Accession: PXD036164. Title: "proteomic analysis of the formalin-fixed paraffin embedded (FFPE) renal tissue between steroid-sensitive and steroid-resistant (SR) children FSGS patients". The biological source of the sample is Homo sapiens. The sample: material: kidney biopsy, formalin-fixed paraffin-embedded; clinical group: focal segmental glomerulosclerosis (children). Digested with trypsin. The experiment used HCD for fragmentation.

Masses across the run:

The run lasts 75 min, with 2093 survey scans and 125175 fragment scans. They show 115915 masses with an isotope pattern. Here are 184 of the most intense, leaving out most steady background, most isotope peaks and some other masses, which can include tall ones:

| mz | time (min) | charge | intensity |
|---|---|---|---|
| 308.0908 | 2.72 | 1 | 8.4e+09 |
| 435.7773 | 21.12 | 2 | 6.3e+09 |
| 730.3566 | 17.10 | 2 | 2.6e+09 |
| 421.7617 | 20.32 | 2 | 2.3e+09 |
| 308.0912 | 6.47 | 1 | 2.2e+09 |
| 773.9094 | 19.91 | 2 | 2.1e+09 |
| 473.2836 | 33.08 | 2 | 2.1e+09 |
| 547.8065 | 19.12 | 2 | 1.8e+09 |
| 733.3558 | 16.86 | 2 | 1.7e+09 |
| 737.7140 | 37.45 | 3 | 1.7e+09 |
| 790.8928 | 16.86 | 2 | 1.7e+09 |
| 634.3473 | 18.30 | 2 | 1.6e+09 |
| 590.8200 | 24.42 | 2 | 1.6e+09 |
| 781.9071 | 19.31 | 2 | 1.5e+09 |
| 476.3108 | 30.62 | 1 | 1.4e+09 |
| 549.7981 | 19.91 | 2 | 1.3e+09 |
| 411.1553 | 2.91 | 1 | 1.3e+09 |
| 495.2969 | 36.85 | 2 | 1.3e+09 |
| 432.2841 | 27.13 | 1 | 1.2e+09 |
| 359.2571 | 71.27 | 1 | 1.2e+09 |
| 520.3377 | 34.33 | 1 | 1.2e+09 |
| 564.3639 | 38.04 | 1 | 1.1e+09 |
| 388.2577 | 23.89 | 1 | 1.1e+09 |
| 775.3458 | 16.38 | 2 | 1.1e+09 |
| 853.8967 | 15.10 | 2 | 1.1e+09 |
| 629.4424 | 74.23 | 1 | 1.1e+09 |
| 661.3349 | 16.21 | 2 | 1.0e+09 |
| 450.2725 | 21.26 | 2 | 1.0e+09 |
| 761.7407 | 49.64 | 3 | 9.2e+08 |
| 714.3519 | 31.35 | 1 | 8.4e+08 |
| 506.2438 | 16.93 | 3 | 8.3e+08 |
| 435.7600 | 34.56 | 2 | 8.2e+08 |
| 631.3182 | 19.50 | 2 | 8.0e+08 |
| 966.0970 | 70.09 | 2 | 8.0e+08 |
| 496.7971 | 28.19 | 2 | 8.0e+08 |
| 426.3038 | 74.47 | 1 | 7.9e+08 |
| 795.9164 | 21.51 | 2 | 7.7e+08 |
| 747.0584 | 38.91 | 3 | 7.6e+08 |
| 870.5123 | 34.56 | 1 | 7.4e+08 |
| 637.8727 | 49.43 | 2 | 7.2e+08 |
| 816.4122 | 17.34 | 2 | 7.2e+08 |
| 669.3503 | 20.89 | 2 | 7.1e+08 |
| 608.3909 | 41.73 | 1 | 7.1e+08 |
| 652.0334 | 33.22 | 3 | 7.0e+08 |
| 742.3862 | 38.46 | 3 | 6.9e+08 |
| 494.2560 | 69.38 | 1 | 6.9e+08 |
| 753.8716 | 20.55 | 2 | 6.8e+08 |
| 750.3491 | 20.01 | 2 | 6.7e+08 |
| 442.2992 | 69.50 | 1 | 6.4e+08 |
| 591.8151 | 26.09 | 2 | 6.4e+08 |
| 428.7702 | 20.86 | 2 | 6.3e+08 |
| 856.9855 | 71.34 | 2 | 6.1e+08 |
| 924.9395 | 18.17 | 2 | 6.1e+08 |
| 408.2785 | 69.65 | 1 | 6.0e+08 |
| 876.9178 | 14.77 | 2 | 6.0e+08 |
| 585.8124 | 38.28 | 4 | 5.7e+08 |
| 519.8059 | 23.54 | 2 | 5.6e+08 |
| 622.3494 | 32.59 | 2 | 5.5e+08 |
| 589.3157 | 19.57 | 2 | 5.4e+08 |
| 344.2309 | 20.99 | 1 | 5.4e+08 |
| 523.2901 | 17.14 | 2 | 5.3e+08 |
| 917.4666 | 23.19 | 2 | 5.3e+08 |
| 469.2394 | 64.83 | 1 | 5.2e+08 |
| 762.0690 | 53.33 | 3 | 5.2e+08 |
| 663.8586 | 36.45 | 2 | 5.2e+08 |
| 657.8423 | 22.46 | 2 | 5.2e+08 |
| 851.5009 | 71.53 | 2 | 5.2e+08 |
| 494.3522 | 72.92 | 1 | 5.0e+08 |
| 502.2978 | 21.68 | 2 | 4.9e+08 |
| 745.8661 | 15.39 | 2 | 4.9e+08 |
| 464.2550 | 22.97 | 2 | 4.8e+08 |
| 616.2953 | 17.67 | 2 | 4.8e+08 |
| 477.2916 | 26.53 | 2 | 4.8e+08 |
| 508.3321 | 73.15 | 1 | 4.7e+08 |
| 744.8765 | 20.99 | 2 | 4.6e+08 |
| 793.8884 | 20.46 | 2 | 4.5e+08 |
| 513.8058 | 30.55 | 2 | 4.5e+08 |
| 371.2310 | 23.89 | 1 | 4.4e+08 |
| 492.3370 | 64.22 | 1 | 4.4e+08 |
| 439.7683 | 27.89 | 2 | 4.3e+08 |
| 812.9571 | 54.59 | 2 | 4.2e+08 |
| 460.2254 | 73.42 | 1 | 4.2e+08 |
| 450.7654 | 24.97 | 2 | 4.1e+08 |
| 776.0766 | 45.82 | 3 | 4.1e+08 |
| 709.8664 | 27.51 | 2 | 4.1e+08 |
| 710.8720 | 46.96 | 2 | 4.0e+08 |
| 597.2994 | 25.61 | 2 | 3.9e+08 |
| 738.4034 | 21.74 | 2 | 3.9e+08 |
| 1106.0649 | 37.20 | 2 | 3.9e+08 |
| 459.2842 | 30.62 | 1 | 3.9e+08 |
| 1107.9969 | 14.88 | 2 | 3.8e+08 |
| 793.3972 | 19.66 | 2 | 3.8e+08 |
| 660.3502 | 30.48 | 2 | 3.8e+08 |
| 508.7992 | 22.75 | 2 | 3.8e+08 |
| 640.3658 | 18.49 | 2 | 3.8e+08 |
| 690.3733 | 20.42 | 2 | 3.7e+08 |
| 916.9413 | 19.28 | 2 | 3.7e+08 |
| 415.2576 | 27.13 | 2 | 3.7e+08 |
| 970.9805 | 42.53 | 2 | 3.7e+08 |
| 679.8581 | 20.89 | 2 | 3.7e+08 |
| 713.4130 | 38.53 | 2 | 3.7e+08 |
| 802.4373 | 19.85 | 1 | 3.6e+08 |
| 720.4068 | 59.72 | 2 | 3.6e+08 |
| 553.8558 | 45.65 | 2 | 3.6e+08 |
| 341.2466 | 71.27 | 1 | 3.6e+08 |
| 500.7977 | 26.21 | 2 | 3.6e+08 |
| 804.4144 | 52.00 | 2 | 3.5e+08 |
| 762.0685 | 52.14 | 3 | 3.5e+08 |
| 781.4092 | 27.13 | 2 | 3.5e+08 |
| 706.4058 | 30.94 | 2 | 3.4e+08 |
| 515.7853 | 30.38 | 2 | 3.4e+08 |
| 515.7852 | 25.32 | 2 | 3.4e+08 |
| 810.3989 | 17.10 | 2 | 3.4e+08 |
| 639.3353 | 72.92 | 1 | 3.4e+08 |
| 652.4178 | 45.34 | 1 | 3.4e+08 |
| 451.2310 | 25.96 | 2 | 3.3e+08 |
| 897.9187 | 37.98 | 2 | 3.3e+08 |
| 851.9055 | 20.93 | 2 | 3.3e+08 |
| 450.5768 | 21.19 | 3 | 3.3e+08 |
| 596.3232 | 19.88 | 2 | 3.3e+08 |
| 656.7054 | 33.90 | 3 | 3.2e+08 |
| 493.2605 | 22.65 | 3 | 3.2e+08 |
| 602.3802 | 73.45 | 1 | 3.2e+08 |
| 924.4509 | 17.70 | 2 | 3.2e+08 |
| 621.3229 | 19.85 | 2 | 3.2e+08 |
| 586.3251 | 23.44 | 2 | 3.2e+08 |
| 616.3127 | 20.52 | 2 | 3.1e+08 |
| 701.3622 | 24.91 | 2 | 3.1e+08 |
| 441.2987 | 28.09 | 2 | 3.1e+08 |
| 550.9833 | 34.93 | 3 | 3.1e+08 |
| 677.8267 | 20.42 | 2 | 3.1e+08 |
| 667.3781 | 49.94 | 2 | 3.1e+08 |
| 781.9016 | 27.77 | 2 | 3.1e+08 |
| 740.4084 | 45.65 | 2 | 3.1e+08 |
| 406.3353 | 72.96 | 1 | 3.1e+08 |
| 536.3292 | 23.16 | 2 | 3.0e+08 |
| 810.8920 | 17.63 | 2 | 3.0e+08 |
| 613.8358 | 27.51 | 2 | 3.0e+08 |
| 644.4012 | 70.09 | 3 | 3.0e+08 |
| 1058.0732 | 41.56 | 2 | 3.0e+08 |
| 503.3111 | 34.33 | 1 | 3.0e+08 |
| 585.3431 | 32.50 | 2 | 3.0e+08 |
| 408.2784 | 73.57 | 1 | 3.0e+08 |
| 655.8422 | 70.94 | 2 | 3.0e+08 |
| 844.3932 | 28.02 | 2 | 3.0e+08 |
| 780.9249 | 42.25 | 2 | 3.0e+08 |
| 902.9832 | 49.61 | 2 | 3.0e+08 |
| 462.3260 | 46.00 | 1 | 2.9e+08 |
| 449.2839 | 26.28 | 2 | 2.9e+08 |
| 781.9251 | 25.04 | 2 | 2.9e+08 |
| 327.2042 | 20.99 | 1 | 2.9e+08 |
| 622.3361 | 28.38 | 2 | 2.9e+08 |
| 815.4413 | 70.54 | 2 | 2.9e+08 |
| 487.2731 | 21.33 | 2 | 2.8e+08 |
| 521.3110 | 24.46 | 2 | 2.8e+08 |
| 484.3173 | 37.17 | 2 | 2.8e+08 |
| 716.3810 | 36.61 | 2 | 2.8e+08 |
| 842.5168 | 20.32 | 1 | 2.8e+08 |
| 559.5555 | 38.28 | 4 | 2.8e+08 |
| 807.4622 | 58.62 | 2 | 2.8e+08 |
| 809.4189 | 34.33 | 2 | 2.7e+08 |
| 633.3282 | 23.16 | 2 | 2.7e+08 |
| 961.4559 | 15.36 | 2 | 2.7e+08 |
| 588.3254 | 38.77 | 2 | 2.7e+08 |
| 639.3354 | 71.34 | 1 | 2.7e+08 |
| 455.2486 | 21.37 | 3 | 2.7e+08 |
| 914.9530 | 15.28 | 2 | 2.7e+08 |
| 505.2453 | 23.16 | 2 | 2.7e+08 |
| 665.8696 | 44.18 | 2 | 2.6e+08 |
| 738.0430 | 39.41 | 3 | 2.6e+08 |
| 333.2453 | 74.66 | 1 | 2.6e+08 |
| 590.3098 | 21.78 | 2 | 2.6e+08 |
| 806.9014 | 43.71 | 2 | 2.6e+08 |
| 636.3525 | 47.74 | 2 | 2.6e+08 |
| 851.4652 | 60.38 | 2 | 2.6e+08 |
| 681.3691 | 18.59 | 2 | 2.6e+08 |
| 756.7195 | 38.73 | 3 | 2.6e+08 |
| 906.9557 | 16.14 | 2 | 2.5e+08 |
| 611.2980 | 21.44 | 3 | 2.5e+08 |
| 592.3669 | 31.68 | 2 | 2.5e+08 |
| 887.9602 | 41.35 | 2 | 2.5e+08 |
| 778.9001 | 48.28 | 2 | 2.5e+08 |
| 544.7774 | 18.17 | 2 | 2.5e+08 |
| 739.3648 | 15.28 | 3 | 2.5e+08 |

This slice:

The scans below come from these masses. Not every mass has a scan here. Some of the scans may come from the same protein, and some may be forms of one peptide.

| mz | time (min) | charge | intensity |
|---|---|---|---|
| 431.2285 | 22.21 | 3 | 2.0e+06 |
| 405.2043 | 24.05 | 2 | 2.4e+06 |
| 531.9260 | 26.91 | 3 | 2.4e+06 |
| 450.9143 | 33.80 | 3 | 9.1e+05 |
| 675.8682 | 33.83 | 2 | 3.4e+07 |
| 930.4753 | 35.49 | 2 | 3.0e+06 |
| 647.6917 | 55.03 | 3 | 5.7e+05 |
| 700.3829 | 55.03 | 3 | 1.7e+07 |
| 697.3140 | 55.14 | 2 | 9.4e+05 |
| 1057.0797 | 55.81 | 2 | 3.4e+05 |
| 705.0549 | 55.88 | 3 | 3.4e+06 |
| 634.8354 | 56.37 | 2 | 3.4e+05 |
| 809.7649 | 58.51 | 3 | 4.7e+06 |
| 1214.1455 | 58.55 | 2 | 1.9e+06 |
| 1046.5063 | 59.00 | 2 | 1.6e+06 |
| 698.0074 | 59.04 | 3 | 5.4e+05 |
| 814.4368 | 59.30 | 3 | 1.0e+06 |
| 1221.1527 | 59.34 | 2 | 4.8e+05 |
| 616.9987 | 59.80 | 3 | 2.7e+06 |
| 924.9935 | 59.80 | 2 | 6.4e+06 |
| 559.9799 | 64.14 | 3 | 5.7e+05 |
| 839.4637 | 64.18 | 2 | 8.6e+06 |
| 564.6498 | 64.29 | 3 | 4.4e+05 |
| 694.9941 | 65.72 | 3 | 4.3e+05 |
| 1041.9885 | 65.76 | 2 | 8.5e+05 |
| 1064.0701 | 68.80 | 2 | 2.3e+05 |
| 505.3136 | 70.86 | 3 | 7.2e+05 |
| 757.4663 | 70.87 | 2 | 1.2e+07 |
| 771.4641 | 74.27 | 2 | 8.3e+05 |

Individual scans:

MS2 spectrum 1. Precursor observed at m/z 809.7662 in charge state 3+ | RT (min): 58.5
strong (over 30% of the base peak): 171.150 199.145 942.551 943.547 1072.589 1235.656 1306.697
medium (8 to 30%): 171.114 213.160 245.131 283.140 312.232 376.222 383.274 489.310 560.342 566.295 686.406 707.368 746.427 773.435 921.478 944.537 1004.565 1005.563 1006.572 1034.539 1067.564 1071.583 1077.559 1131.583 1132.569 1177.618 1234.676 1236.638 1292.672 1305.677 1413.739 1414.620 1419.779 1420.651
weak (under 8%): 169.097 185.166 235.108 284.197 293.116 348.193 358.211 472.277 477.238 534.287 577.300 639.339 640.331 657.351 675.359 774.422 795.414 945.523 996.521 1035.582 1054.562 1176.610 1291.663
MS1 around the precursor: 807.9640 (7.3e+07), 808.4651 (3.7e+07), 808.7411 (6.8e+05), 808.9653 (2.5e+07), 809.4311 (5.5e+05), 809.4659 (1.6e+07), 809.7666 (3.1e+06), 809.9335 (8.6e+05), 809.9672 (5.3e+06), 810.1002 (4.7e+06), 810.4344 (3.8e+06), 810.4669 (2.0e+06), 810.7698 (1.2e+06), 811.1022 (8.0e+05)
Suggested sequence: AVASLNTPFIPANPNM[+15.9949]SPLESIK 90%
Protein: Bifunctional epoxide hydrolase 2 (EPHX2, P34913)
Fragment matches: 686.406: y(6), 773.435: y(7) +S, 1034.539: y(9) +NM[+15.9949], 1131.583: y(10) +P, 566.295: y(10)^2, 1413.739: y(13) +PAN, 707.368: y(13)^2, 171.114: b(2) +AV, 657.351: b(7), 675.359: y(13)-CH4SO^2, 639.339: b(7)-H2O, 640.331: b(7)-NH3

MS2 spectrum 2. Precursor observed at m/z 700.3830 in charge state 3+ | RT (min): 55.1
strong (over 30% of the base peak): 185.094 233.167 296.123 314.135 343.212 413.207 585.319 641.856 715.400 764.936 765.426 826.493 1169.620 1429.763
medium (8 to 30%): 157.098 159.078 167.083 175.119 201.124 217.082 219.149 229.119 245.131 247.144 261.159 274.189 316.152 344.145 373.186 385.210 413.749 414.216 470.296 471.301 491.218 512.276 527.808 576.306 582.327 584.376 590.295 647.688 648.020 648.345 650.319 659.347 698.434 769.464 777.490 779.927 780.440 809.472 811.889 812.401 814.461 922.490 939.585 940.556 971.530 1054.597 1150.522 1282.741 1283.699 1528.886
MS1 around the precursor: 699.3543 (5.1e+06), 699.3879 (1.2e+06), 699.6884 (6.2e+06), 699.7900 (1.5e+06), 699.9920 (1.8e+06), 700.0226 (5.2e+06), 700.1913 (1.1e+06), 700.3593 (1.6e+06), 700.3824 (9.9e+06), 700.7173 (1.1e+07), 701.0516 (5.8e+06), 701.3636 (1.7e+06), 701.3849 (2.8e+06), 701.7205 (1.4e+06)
Suggested sequence: ASPSEVVFLDDIGANLKPAR 99%
Protein: Bifunctional epoxide hydrolase 2 (EPHX2, P34913)
Fragment matches: 175.119: y(1) +R, 343.212: y(3) +PA, 471.301: y(4) +K, 698.434: y(6) +NL, 769.464: y(7) +A, 826.493: y(8) +G, 413.749: y(8)^2, 939.585: y(9) +I, 470.296: y(9)^2, 1054.597: y(10) +D, 527.808: y(10)^2, 1169.620: y(11) +D, 585.319: y(11)^2, 641.856: y(12)^2 +L, 1429.763: y(13) +F, 715.400: y(13)^2, 764.936: y(14)^2 +V, 814.461: y(15)^2 +V, 922.490: y(17)^2 +SE, 647.688: y(18)^3 +P, 159.078: b(2) +AS, 809.472: y(8)-NH3, 576.306: y(11)-H2O^2, 157.098: int. SP-CO, 167.083: int. SP-H2O, 185.094: int. SP, 201.124: int. EV-CO, 217.082: int. SE, 219.149: int. VF-CO, 229.119: int. EV, 233.167: int. FL-CO, 247.144: int. VF, 261.159: int. FL, 296.123: int. PSE-H2O, 314.135: int. PSE, 316.152: int. SEV, 344.145: int. LDD, 413.207: int. PSEV, 491.218: int. FLDD, 512.276: int. PSEVV, 648.020: y(18)^3 13C

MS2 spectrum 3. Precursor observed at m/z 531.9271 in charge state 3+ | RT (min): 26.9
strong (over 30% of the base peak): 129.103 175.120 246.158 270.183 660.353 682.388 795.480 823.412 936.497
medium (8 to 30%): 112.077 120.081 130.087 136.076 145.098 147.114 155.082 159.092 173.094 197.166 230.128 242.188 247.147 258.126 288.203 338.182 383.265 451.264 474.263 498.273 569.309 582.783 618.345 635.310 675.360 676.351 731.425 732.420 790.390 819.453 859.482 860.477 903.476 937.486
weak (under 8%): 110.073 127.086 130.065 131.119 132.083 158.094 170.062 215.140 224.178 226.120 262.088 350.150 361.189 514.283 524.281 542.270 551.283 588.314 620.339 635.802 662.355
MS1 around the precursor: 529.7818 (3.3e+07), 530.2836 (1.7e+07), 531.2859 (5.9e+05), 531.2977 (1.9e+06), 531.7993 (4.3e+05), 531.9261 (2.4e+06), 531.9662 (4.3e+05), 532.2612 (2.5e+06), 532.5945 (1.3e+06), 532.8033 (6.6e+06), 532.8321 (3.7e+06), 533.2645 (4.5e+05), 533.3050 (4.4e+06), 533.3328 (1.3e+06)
Suggested sequence: ATAWNM[+15.9949]LDSHLYR 99%
Protein: Galactosylceramide sulfotransferase (GAL3ST1, Q99999)
Fragment matches: 175.120: y(1) +R, 338.182: y(2) +Y, 451.264: y(3) +L, 675.360: y(5) +SH, 790.390: y(6) +D, 903.476: y(7) +L, 582.783: y(9)^2 +NM[+15.9949], 173.094: b(2) +AT, 158.094: y(1)-NH3, 155.082: b(2)-H2O, 226.120: b(3)-H2O, 145.098: a(2), 110.073: Imm-H, 136.076: Imm-Y, 159.092: Imm-W

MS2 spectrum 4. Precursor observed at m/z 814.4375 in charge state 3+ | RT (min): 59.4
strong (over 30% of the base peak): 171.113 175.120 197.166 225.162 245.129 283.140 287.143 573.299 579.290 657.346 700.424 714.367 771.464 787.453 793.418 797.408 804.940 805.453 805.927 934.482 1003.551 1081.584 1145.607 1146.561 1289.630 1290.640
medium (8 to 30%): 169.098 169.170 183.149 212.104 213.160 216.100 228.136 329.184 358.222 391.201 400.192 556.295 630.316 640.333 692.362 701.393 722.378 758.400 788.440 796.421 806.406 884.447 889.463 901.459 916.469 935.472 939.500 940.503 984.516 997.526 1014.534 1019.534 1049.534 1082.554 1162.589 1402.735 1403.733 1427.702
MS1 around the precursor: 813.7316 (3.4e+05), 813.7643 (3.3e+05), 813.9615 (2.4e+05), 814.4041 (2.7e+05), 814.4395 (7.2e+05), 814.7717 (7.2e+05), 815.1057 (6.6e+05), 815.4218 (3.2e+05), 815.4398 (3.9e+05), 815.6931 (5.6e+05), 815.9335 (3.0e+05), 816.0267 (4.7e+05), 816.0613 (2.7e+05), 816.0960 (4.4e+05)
Suggested sequence: AVASLNTPFIPANPNM[+15.9949]SPLE[+14.0157]SIK 25%; alternatively AVASLNTPFIPANPNM[+15.9949]SPLESIK[+14.0157] 5%
Protein: Bifunctional epoxide hydrolase 2 (EPHX2, P34913), if the peptide is right
Fragment matches under the best match: 700.424: y(6), 787.453: y(7) +S, 934.482: y(8) +M[+15.9949], 1145.607: y(10) +PN, 573.299: y(10)^2, 630.316: y(11)^2 +N, 1427.702: y(13) +PA, 714.367: y(13)^2, 171.113: b(2) +AV, 329.184: b(4) +AS, 657.346: b(7) +LNT, 916.469: y(8)-H2O, 1081.584: y(10)-CH4SO, 640.333: b(7)-NH3, 884.447: b(9)-NH3, 997.526: b(10)-NH3, 283.140: int. PAN

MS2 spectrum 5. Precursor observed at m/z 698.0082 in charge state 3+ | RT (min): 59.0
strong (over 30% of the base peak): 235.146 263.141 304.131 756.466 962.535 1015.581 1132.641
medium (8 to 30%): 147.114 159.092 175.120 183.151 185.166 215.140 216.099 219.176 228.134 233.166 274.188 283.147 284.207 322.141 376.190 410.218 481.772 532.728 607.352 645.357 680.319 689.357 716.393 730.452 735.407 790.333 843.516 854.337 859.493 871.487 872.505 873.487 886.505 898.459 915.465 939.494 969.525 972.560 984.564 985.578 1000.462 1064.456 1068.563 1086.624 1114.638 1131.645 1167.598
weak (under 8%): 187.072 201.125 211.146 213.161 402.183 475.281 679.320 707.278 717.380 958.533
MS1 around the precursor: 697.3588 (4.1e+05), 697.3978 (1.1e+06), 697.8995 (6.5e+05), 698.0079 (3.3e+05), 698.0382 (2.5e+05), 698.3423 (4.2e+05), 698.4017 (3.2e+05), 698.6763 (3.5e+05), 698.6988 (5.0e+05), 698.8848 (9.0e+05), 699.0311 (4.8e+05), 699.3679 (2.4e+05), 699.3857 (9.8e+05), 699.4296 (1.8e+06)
Suggested sequence: GEITLSQWIPLM[+15.9949]EENC[+57.0215]R 90%
Protein: Bifunctional epoxide hydrolase 2 (EPHX2, P34913)
Fragment matches: 175.120: y(1) +R, 707.278: y(5), 1064.456: y(8) +PLM[+15.9949], 532.728: y(8)^2, 187.072: b(2) +GE, 915.465: b(8), 1000.462: y(8)-CH4SO, 159.092: Imm-W

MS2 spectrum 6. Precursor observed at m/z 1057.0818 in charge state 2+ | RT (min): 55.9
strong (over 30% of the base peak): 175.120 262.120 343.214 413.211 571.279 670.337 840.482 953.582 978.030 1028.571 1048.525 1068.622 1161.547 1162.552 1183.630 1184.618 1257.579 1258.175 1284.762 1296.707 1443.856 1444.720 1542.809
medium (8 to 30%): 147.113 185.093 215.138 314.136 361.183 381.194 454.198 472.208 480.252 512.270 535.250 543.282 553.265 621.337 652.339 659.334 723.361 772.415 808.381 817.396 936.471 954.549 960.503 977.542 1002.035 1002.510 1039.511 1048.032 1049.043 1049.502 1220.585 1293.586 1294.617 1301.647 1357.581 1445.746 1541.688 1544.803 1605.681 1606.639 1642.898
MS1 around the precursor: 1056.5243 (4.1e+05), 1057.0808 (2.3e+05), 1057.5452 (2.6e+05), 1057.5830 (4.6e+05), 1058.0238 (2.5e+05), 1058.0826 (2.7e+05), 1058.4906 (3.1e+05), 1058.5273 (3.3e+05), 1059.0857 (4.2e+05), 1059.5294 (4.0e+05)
Relative to scan 2, the neutral mass is about 14.02 Da heavier. The peaks in common include that scan's y(1) and y(3). Moved by the same mass: that scan's y(10) to 1068.622, y(11) to 1183.630.
Suggested sequence: ASPSEVVFLDDIGANLK[+14.0157]PAR 80%
Protein: Bifunctional epoxide hydrolase 2 (EPHX2, P34913), if the peptide is right
Fragment matches: 175.120: y(1) +R, 343.214: y(3) +PA, 953.582: y(9), 1068.622: y(10) +D, 1183.630: y(11) +D, 1296.707: y(12) +L, 978.030: y(18)^2, 472.208: b(5), 571.279: b(6) +V, 670.337: b(7) +V, 817.396: b(8) +F, 454.198: b(5)-H2O, 553.265: b(6)-H2O, 652.339: b(7)-H2O, 314.136: int. PSE, 512.270: int. PSEVV, 659.334: int. PSEVVF

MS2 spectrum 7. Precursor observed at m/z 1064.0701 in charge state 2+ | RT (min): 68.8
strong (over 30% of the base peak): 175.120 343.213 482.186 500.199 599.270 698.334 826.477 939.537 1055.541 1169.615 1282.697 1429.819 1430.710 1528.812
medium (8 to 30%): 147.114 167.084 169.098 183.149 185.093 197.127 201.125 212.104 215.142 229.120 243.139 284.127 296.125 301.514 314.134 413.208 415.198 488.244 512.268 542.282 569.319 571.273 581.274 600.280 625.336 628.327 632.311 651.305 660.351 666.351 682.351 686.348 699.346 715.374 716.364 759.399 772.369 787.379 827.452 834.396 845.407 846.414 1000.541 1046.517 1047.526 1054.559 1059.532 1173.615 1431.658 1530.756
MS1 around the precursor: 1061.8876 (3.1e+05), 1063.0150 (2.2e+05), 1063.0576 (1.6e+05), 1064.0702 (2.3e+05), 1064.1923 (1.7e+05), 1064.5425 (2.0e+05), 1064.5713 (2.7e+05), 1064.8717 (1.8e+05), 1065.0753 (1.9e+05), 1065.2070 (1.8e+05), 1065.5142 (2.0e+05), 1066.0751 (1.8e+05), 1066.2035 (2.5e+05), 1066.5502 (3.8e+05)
Suggested sequence: [+27.9949]-ASPSEVVFLDDIGANLKPAR 40%
Protein: Bifunctional epoxide hydrolase 2 (EPHX2, P34913), if the peptide is right
Fragment matches: 175.120: y(1) +R, 343.213: y(3) +PA, 826.477: y(8), 1169.615: y(11) +DDI, 1282.697: y(12) +L, 284.127: b(3) +[+27.9949]-ASP, 500.199: b(5) +SE, 599.270: b(6) +V, 698.334: b(7) +V, 845.407: b(8) +F, 482.186: b(5)-H2O, 571.273: a(6), 1055.541: parent-NH3^2, 296.125: int. PSE-H2O, 314.134: int. PSE

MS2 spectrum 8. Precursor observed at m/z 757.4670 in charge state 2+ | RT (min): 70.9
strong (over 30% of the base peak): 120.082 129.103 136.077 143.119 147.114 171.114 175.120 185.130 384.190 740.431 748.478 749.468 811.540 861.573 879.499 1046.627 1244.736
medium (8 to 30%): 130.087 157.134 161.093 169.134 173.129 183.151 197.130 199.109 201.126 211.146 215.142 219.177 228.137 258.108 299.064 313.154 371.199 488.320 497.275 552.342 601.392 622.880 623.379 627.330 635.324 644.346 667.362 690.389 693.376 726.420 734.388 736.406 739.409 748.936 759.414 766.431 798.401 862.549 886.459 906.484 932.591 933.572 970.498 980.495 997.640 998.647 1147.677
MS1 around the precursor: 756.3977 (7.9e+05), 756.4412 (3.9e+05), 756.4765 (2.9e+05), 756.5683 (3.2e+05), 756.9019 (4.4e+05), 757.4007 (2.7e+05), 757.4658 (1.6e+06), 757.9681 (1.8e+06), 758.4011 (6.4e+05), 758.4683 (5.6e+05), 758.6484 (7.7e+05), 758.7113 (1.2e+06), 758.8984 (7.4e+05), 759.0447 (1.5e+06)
Suggested sequence: GLVPTNAIFITVLR 99%
Protein: Galactosylceramide sulfotransferase (GAL3ST1, Q99999)
Fragment matches: 175.120: y(1) +R, 488.320: y(4) +TVL, 601.392: y(5) +I, 748.478: y(6) +F, 932.591: y(8) +AI, 1046.627: y(9) +N, 1147.677: y(10) +T, 1244.736: y(11) +P, 622.880: y(11)^2, 171.114: b(2) +GL, 766.431: b(8), 143.119: a(2), 748.936: parent-NH3^2, 384.190: int. PTNA, 497.275: int. PTNAI, 120.082: Imm-F, 623.379: y(11)^2 13C

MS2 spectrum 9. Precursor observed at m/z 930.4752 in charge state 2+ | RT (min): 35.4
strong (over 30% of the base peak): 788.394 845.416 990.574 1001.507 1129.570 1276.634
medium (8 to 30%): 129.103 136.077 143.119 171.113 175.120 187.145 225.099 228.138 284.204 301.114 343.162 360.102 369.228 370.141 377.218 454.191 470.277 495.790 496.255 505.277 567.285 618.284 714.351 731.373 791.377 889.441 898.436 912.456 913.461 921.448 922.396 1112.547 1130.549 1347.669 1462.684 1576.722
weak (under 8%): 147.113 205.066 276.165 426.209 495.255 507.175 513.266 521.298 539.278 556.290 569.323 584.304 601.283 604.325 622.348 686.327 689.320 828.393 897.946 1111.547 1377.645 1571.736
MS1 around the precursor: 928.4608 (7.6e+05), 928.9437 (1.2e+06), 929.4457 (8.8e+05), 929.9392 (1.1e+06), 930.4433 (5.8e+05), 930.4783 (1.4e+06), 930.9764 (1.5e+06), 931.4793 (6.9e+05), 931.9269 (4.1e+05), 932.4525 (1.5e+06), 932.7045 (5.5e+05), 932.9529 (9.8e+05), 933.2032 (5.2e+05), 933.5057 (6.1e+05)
Suggested sequence: GLLNDAFQK[+27.9949]GGPEGATTR 90%
Protein: Bifunctional epoxide hydrolase 2 (EPHX2, P34913)
Fragment matches: 175.120: y(1) +R, 276.165: y(2) +T, 377.218: y(3) +T, 505.277: y(5) +GA, 788.394: y(8) +GPE, 845.416: y(9) +G, 1001.507: y(10) +K[+27.9949], 1276.634: y(12) +FQ, 1347.669: y(13) +A, 1462.684: y(14) +D, 1576.722: y(15) +N, 171.113: b(2) +GL, 513.266: b(5) +LND, 584.304: b(6) +A, 731.373: b(7) +F, 1129.570: b(11), 828.393: y(9)-NH3, 495.255: b(5)-H2O, 567.285: b(6)-NH3, 714.351: b(7)-NH3, 1111.547: b(11)-H2O, 1112.547: b(11)-NH3, 556.290: b(11)-H2O^2, 143.119: a(2), 301.114: int. NDA, 343.162: int. LND

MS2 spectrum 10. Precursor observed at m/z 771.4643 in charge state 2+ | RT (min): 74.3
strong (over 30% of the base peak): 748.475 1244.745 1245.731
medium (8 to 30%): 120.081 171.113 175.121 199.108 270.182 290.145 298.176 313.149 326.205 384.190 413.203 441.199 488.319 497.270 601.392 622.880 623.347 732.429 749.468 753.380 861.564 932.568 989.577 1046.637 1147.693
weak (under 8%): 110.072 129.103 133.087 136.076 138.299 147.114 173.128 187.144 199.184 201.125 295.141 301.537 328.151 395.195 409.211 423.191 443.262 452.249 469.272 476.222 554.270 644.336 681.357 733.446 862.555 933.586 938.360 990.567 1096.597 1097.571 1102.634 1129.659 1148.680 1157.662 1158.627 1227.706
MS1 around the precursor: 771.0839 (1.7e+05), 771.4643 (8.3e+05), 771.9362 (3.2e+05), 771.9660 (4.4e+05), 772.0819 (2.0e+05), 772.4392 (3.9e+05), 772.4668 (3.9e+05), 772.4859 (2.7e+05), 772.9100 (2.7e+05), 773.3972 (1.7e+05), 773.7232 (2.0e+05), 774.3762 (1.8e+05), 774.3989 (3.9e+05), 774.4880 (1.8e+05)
Against scan 8, this peptide measures about 27.99 Da heavier. The peaks in common include that scan's y(1), y(4), y(5), y(6), y(9), y(10), y(11) and y(11)^2. Shifted by that mass: that scan's b(2) to 199.108.
Suggested sequence: [+27.9949]-GLVPTNAIFITVLR 85%
Protein: Galactosylceramide sulfotransferase (GAL3ST1, Q99999)
Fragment matches: 175.121: y(1) +R, 488.319: y(4) +TVL, 601.392: y(5) +I, 748.475: y(6) +F, 861.564: y(7) +I, 1046.637: y(9) +NA, 1147.693: y(10) +T, 1244.745: y(11) +P, 622.880: y(11)^2, 199.108: b(2) +[+27.9949]-GL, 298.176: b(3) +V, 681.357: b(7), 1129.659: y(10)-H2O, 1227.706: y(11)-NH3, 171.113: a(2), 270.182: a(3), 173.128: int. TV-CO, 201.125: int. TV, 295.141: int. PTN-H2O, 313.149: int. PTN, 384.190: int. PTNA, 497.270: int. PTNAI, 120.081: Imm-F

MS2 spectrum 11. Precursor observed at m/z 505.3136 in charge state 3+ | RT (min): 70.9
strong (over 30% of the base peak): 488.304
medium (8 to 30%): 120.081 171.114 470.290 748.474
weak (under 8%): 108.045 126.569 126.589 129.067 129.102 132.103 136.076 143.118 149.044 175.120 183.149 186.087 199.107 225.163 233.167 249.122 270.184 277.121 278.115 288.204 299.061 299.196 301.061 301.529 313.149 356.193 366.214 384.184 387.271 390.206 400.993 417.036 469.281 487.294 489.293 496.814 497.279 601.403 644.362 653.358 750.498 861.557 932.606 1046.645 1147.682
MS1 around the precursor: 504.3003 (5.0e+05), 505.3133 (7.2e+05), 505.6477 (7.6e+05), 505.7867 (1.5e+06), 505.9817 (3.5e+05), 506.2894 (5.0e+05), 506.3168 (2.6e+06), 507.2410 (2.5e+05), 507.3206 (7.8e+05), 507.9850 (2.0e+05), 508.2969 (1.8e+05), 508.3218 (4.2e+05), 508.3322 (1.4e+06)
Same neutral mass as scan 8, at another charge and at about the same time. Shared peaks include that scan's b(2), y(1), y(5), y(6), y(8), y(9) and y(10).
Suggested sequence: GLVPTNAIFITVLR 99%
Protein: Galactosylceramide sulfotransferase (GAL3ST1, Q99999)
Fragment matches: 175.120: y(1) +R, 288.204: y(2) +L, 387.271: y(3) +V, 601.403: y(5) +IT, 748.474: y(6) +F, 861.557: y(7) +I, 932.606: y(8) +A, 1046.645: y(9) +N, 1147.682: y(10) +T, 171.114: b(2) +GL, 270.184: b(3) +V, 653.358: b(7), 143.118: a(2), 313.149: int. PTN, 120.081: Imm-F

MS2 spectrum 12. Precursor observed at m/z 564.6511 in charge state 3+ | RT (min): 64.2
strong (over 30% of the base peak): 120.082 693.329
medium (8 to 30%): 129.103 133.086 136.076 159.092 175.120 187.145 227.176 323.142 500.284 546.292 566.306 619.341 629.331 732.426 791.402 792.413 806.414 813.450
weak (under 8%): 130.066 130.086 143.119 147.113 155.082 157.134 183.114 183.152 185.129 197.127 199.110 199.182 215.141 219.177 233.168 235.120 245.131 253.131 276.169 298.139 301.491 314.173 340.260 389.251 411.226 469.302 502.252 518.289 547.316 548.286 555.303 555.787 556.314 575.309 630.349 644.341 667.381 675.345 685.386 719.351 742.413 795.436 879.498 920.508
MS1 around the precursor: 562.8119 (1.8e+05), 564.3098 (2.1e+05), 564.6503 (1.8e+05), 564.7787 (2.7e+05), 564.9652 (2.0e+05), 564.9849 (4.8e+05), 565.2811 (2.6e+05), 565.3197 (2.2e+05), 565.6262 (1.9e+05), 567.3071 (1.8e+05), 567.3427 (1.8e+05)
Suggested sequence: no confident match

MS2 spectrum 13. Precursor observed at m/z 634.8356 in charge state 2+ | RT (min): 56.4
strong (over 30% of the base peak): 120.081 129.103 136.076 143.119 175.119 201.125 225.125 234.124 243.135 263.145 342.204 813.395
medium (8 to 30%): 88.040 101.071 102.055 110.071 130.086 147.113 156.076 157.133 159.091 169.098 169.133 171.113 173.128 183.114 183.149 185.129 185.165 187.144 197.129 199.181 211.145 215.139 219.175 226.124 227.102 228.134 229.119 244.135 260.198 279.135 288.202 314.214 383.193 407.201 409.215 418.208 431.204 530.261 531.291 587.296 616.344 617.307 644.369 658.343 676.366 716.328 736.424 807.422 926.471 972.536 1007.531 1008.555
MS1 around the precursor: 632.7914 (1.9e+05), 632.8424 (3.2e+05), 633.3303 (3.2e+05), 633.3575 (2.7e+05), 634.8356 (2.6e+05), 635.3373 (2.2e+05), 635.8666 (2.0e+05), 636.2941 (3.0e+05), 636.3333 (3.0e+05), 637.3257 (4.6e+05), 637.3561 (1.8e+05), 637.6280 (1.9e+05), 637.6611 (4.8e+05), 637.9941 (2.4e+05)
Suggested sequence: NFSIK[+27.9949]EIFDK 35%
Protein: Bifunctional epoxide hydrolase 2 (EPHX2, P34913), if the peptide is right
Fragment matches: 147.113: y(1) +K, 409.215: y(3) +FD, 807.422: y(6) +K[+27.9949]EI, 1007.531: b(8), 129.103: y(1)-H2O, 130.086: y(1)-NH3, 234.124: a(2), 88.040: Imm-D, 102.055: Imm-E, 120.081: Imm-F

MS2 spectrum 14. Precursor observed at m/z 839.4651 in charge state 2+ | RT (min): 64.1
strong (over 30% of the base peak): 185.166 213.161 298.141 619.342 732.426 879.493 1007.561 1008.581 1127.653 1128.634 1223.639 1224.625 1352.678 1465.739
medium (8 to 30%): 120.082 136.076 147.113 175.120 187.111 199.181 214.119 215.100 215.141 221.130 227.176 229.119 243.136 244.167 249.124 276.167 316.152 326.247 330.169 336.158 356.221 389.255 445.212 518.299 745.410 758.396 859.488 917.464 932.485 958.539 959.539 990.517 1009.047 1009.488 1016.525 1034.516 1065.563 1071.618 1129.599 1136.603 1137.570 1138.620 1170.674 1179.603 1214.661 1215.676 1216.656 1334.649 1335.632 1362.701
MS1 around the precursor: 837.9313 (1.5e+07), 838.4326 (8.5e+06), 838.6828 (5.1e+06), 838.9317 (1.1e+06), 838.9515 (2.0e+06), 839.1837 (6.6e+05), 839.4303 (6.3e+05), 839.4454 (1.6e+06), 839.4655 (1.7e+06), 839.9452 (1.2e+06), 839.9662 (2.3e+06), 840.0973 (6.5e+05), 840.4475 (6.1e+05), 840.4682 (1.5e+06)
Suggested sequence: VLLESEQFLTELTR 99%
Protein: Signal recognition particle 14 kDa protein (SRP14, P37108)
Fragment matches: 175.120: y(1) +R, 276.167: y(2) +T, 389.255: y(3) +L, 518.299: y(4) +E, 619.342: y(5) +T, 732.426: y(6) +L, 879.493: y(7) +F, 1007.561: y(8) +Q, 1136.603: y(9) +E, 1223.639: y(10) +S, 1352.678: y(11) +E, 1465.739: y(12) +L, 213.161: b(2) +VL, 326.247: b(3) +L, 990.517: y(8)-NH3, 1334.649: y(11)-H2O, 1335.632: y(11)-NH3, 185.166: a(2), 199.181: int. LL-CO, 215.141: int. LT, 227.176: int. LL, 243.136: int. LE, 330.169: int. LES, 356.221: int. LLE, 120.082: Imm-F

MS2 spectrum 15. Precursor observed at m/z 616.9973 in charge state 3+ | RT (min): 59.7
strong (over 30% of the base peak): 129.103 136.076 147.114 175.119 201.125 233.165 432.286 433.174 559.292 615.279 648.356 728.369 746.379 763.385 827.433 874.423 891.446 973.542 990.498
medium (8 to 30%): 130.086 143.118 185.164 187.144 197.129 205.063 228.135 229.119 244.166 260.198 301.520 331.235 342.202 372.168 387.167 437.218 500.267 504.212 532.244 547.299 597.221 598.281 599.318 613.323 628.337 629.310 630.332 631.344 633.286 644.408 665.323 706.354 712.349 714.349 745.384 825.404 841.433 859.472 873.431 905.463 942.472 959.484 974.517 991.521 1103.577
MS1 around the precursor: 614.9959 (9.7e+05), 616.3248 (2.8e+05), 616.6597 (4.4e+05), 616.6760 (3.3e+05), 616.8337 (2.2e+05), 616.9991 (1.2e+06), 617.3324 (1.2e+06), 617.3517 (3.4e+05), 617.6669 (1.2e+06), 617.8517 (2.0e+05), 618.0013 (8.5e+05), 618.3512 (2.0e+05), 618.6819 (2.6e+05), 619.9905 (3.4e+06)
Suggested sequence: DLGM[+15.9949]VTILVQDTDTALK 99%
Protein: Bifunctional epoxide hydrolase 2 (EPHX2, P34913)
Fragment matches: 147.114: y(1) +K, 260.198: y(2) +L, 331.235: y(3) +A, 432.286: y(4) +T, 547.299: y(5) +D, 648.356: y(6) +T, 763.385: y(7) +D, 891.446: y(8) +Q, 990.498: y(9) +V, 1103.577: y(10) +L, 229.119: b(2) +DL, 433.174: b(4) +GM[+15.9949], 532.244: b(5) +V, 633.286: b(6) +T, 746.379: b(7) +I, 859.472: b(8) +L, 129.103: y(1)-H2O, 130.086: y(1)-NH3, 745.384: y(7)-H2O, 873.431: y(8)-H2O, 874.423: y(8)-NH3, 437.218: y(8)-H2O^2, 615.279: b(6)-H2O, 728.369: b(7)-H2O, 841.433: b(8)-H2O, 201.125: a(2), 205.063: int. GM[+15.9949], 228.135: int. VQ

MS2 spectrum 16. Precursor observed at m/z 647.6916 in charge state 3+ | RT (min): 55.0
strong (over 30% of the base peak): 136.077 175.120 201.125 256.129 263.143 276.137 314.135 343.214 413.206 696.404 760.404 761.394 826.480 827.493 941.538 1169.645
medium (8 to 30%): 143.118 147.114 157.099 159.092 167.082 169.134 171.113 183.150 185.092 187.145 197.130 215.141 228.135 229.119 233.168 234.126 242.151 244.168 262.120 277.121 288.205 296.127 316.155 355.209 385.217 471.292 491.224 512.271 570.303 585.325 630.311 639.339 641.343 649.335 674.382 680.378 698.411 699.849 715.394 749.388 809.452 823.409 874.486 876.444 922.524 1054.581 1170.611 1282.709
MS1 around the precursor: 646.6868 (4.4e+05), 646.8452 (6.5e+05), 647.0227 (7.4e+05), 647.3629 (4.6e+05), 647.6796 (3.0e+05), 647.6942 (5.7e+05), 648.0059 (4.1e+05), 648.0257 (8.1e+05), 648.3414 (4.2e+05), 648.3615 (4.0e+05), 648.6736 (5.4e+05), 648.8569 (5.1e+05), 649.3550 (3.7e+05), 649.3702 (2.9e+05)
Relative to scan 2, this peptide measures about 158.07 Da lighter. The two peak together, so the shorter may have broken off the longer in the ion source. Shared peaks include scan 2's y(1), y(3), y(8), y(10), y(11), y(11)^2 and y(13)^2.
Suggested sequence: PSEVVFLDDIGANLKPAR 99%
Protein: Bifunctional epoxide hydrolase 2 (EPHX2, P34913)
Fragment matches: 175.120: y(1) +R, 343.214: y(3) +PA, 826.480: y(8), 1054.581: y(10) +DI, 1169.645: y(11) +D, 585.325: y(11)^2, 1282.709: y(12) +L, 715.394: y(13)^2 +F, 185.092: b(2) +PS, 314.135: b(3) +E, 413.206: b(4) +V, 512.271: b(5) +V, 809.452: y(8)-NH3, 167.082: b(2)-H2O, 296.127: b(3)-H2O, 157.099: a(2), 242.151: int. IGA

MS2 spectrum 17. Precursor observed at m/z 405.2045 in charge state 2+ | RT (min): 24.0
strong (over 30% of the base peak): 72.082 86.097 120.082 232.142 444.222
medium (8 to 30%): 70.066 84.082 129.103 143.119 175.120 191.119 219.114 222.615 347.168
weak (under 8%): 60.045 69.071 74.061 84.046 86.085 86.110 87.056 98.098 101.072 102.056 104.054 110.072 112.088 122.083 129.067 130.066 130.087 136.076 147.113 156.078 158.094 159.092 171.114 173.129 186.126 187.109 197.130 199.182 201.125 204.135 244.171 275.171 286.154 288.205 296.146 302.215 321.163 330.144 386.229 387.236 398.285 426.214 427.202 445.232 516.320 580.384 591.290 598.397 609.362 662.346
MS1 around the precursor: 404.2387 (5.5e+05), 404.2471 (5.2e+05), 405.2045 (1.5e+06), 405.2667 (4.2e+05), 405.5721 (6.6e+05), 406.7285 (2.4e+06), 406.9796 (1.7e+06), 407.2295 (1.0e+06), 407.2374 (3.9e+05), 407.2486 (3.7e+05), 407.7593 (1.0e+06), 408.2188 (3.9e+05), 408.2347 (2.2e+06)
Suggested sequence: FAFPN[+0.9840]GR 98%
Protein: Galactosylceramide sulfotransferase (GAL3ST1, Q99999)
Fragment matches: 175.120: y(1) +R, 232.142: y(2) +G, 347.168: y(3) +N[+0.9840], 444.222: y(4) +P, 222.615: y(4)^2, 591.290: y(5) +F, 296.146: y(5)^2, 219.114: b(2) +FA, 158.094: y(1)-NH3, 330.144: y(3)-NH3, 426.214: y(4)-H2O, 191.119: a(2), 70.066: Imm-P, 112.088: Imm-R-NH3, 120.082: Imm-F

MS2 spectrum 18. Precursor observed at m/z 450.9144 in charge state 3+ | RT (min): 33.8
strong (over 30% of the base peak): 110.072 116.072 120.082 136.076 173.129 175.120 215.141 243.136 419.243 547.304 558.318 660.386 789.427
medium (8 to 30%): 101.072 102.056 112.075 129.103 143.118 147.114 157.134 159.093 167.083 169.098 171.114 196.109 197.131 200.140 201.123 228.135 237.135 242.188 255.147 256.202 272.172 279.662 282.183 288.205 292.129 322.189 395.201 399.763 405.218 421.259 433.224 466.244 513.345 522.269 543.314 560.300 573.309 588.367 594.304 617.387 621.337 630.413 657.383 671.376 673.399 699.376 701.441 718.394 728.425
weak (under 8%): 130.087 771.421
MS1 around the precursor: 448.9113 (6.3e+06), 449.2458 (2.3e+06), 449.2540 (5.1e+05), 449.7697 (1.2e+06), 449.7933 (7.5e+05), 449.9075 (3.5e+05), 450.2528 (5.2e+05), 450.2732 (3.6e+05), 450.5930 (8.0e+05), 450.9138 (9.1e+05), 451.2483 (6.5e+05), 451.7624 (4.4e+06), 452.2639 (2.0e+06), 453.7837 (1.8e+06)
Suggested sequence: YQIPALAQAGYR 90%
Protein: Bifunctional epoxide hydrolase 2 (EPHX2, P34913)
Fragment matches: 175.120: y(1) +R, 395.201: y(3) +GY, 466.244: y(4) +A, 594.304: y(5) +Q, 292.129: b(2) +YQ, 405.218: b(3) +I, 573.309: b(5) +PA, 101.072: Imm-Q, 136.076: Imm-Y
Probable co-eluting peptide: LELQFPR (2+, m/z 451.76): 243.136: b(2), 272.172: y(2), 419.243: y(3), 547.304: y(4), 660.386: y(5), 789.427: y(6)

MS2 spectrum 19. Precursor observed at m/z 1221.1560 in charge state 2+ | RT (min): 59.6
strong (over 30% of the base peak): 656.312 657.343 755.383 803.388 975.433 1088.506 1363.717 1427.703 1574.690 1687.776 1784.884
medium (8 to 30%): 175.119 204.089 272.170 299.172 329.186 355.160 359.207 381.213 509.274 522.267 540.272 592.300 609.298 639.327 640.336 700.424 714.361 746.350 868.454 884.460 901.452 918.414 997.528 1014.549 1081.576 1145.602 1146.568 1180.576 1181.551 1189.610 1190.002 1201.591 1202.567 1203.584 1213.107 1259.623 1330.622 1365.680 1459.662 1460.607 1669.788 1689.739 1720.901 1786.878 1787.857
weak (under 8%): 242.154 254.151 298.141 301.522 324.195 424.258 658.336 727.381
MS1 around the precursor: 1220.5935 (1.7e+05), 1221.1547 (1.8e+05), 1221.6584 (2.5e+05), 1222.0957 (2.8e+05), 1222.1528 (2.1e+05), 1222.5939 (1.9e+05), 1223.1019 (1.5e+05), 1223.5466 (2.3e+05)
Suggested sequence: AVASLNTPFIPANPNM[+15.9949]SPLE[+14.0157]SIK 25%; alternatively AVASLNTPFIPANPNM[+15.9949]SPLESIK[+14.0157] 5%
Protein: Bifunctional epoxide hydrolase 2 (EPHX2, P34913), if the peptide is right
Fragment matches under the best match: 700.424: y(6), 1145.602: y(10), 1259.623: y(11) +N, 1427.703: y(13) +PA, 714.361: y(13)^2, 242.154: b(3) +AVA, 329.186: b(4) +S, 1014.549: b(10), 1363.717: y(13)-CH4SO, 424.258: b(5)-H2O, 640.336: b(7)-NH3, 884.460: b(9)-NH3, 997.528: b(10)-NH3

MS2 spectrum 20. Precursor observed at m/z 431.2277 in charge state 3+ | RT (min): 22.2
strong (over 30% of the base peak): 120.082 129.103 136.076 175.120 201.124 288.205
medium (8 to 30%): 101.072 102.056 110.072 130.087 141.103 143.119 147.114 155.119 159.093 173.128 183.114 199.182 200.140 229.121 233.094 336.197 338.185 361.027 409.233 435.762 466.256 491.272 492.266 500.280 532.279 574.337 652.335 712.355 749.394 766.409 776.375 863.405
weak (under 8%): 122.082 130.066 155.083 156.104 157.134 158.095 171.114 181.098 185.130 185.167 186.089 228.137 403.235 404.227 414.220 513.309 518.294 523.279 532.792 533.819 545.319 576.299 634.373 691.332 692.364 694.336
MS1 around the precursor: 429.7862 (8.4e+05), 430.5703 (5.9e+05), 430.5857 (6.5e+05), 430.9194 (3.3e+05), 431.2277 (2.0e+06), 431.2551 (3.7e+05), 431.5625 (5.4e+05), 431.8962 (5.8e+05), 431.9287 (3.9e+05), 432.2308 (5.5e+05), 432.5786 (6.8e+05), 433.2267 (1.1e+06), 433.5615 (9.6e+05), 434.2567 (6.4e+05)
Suggested sequence: DIEEIM[+15.9949]K[+14.0157]DIR 40%; alternatively DIE[+14.0157]EIM[+15.9949]KDIR 15%; alternatively DIEE[+14.0157]IM[+15.9949]KDIR 15%; alternatively DIEEIM[+15.9949]KD[+14.0157]IR 10%
Protein: Laminin subunit gamma-1 (LAMC1, P11047)
Fragment matches under the best match: 175.120: y(1) +R, 288.205: y(2) +I, 403.235: y(3) +D, 532.279: y(8)^2, 229.121: b(2) +DI, 158.095: y(1)-NH3, 338.185: y(5)-NH3^2, 500.280: y(8)-CH4SO^2, 523.279: y(8)-H2O^2, 201.124: a(2), 102.056: Imm-E

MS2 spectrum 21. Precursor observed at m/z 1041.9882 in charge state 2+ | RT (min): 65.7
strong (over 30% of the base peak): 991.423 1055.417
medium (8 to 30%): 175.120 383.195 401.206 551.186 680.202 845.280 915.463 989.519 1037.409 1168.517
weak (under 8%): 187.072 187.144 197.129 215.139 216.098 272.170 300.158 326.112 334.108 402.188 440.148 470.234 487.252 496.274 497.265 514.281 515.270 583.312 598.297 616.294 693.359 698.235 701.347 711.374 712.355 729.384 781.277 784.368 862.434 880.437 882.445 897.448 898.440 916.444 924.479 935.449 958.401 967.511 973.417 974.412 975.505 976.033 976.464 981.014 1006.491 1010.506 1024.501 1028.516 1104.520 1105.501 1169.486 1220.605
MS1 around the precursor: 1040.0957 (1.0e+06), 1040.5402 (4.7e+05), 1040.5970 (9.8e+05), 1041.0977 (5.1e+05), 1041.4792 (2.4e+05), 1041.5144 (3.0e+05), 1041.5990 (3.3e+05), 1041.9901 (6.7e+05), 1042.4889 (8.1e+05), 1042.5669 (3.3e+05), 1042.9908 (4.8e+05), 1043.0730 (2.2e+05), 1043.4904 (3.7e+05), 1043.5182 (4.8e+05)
Against scan 5, the neutral mass is about 9.04 Da lighter. Shared peaks include scan 5's b(2), b(8) and y(1). Shifted by that mass: that scan's y(5) to 698.235, y(8) to 1055.417.
Suggested sequence: GEITLSQWIPLM[+15.9949]EENC[+47.9847]R 90%
Protein: Bifunctional epoxide hydrolase 2 (EPHX2, P34913)
Fragment matches: 175.120: y(1) +R, 326.112: y(2) +C[+47.9847], 440.148: y(3) +N, 698.235: y(5) +EE, 845.280: y(6) +M[+15.9949], 1055.417: y(8) +PL, 1168.517: y(9) +I, 187.072: b(2) +GE, 300.158: b(3) +I, 401.206: b(4) +T, 514.281: b(5) +L, 729.384: b(7) +SQ, 915.463: b(8) +W, 551.186: y(4)-H2O, 781.277: y(6)-CH4SO, 991.423: y(8)-CH4SO, 1037.409: y(8)-H2O, 383.195: b(4)-H2O, 496.274: b(5)-H2O, 583.312: b(6)-H2O, 711.374: b(7)-H2O, 712.355: b(7)-NH3, 897.448: b(8)-H2O, 898.440: b(8)-NH3, 187.144: int. IT-CO, 197.129: int. IT-H2O, 215.139: int. IT, 216.098: int. SQ

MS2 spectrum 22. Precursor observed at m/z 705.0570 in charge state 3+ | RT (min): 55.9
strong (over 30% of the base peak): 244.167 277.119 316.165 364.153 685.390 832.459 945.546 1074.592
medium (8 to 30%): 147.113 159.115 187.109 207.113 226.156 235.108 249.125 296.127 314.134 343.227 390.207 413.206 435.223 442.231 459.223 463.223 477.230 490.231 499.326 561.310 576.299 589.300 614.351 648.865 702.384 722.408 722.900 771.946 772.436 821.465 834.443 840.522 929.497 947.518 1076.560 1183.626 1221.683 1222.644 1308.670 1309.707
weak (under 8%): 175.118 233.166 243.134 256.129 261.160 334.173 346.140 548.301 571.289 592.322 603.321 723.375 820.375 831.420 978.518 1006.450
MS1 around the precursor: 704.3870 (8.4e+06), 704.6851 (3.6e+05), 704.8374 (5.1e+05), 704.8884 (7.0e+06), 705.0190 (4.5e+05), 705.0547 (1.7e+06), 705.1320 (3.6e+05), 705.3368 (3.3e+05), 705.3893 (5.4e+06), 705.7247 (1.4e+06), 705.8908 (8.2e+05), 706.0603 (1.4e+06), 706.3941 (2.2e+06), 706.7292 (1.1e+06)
Suggested sequence: ASPSEVVFLDDIGANLK[+14.0157]PAR 25%; alternatively ASPSEVVFLDD[+14.0157]IGANLKPAR 5%; alternatively ASPSEVVFLD[+14.0157]DIGANLKPAR 5%
Protein: Bifunctional epoxide hydrolase 2 (EPHX2, P34913), if the peptide is right
Fragment matches under the best match: 175.118: y(1) +R, 840.522: y(8), 1183.626: y(11) +DDI, 592.322: y(11)^2, 648.865: y(12)^2 +L, 722.408: y(13)^2 +F, 771.946: y(14)^2 +V, 821.465: y(15)^2 +V, 929.497: y(17)^2 +SE, 256.129: b(3) +ASP

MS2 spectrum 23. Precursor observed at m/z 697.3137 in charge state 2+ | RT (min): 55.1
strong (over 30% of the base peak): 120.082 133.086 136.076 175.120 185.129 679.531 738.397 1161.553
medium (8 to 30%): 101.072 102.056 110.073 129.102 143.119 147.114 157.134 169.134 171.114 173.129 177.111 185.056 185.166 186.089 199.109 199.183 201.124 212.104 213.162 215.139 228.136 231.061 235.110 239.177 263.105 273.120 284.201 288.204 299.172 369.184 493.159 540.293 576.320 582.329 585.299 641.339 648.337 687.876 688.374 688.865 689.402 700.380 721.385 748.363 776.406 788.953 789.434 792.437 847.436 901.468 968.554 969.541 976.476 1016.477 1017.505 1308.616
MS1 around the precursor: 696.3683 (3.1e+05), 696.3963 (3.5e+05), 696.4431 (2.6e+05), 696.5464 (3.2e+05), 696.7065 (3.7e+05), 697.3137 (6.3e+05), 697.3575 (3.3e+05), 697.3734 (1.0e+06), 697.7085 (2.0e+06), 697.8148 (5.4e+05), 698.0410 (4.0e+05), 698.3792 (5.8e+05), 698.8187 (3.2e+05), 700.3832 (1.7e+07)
Suggested sequence: N[+0.9840]DFDYPTFFAR 98%
Protein: Galactosylceramide sulfotransferase (GAL3ST1, Q99999)
Fragment matches: 175.120: y(1) +R, 540.293: y(4) +FFA, 641.339: y(5) +T, 738.397: y(6) +P, 901.468: y(7) +Y, 1016.477: y(8) +D, 231.061: b(2) +N[+0.9840]D, 493.159: b(4) +FD, 120.082: Imm-F, 136.076: Imm-Y

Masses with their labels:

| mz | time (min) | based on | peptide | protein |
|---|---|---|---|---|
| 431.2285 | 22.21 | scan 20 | DIEEIM[+15.9949]K[+14.0157]DIR (site uncertain) | LAMC1 |
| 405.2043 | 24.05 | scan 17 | FAFPN[+0.9840]GR | GAL3ST1 |
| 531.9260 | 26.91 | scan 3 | ATAWNM[+15.9949]LDSHLYR | GAL3ST1 |
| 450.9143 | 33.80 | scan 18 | YQIPALAQAGYR | EPHX2 |
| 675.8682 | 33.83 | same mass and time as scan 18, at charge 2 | YQIPALAQAGYR | EPHX2 |
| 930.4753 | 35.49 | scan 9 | GLLNDAFQK[+27.9949]GGPEGATTR | EPHX2 |
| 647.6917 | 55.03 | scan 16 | PSEVVFLDDIGANLKPAR | EPHX2 |
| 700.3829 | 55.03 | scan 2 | ASPSEVVFLDDIGANLKPAR | EPHX2 |
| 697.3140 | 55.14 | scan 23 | N[+0.9840]DFDYPTFFAR | GAL3ST1 |
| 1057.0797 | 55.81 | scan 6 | ASPSEVVFLDDIGANLK[+14.0157]PAR (uncertain) | EPHX2, if the peptide is right |
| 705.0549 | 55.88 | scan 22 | ASPSEVVFLDDIGANLK[+14.0157]PAR (only a guess) | EPHX2, if the peptide is right |
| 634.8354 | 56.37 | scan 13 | NFSIK[+27.9949]EIFDK (only a guess) | EPHX2, if the peptide is right |
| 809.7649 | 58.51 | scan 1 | AVASLNTPFIPANPNM[+15.9949]SPLESIK | EPHX2 |
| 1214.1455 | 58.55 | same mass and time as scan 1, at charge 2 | AVASLNTPFIPANPNM[+15.9949]SPLESIK | EPHX2 |
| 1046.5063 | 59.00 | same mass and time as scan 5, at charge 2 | GEITLSQWIPLM[+15.9949]EENC[+57.0215]R | EPHX2 |
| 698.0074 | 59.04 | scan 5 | GEITLSQWIPLM[+15.9949]EENC[+57.0215]R | EPHX2 |
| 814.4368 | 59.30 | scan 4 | AVASLNTPFIPANPNM[+15.9949]SPLE[+14.0157]SIK (only a guess) | EPHX2, if the peptide is right |
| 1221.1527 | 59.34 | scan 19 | AVASLNTPFIPANPNM[+15.9949]SPLE[+14.0157]SIK (only a guess) | EPHX2, if the peptide is right |
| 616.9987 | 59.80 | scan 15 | DLGM[+15.9949]VTILVQDTDTALK | EPHX2 |
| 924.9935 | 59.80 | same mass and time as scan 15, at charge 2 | DLGM[+15.9949]VTILVQDTDTALK | EPHX2 |
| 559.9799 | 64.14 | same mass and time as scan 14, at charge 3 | VLLESEQFLTELTR | SRP14 |
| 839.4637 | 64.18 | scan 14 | VLLESEQFLTELTR | SRP14 |
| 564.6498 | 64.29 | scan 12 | not assigned | - |
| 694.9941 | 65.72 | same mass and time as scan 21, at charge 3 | GEITLSQWIPLM[+15.9949]EENC[+47.9847]R | EPHX2 |
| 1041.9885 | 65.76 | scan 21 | GEITLSQWIPLM[+15.9949]EENC[+47.9847]R | EPHX2 |
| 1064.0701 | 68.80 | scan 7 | [+27.9949]-ASPSEVVFLDDIGANLKPAR (only a guess) | EPHX2, if the peptide is right |
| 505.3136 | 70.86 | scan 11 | GLVPTNAIFITVLR | GAL3ST1 |
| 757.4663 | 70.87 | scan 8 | GLVPTNAIFITVLR | GAL3ST1 |
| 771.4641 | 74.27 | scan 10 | [+27.9949]-GLVPTNAIFITVLR | GAL3ST1 |

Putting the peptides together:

- Scans 1, 2, 5, 9, 15, 16, 18 and 21: 7 peptides of Bifunctional epoxide hydrolase 2 (EPHX2, P34913). These scans cover residues 35-52, 56-72, 175-211, 276-287 and 354-376 of its 555 residues. Scans 4, 6, 7, 13, 19 and 22 may belong here too.
- Scans 3, 8, 10, 11, 17 and 23: 4 peptides of Galactosylceramide sulfotransferase (GAL3ST1, Q99999). These scans cover residues 106-123, 151-164 and 297-309 of its 423 residues.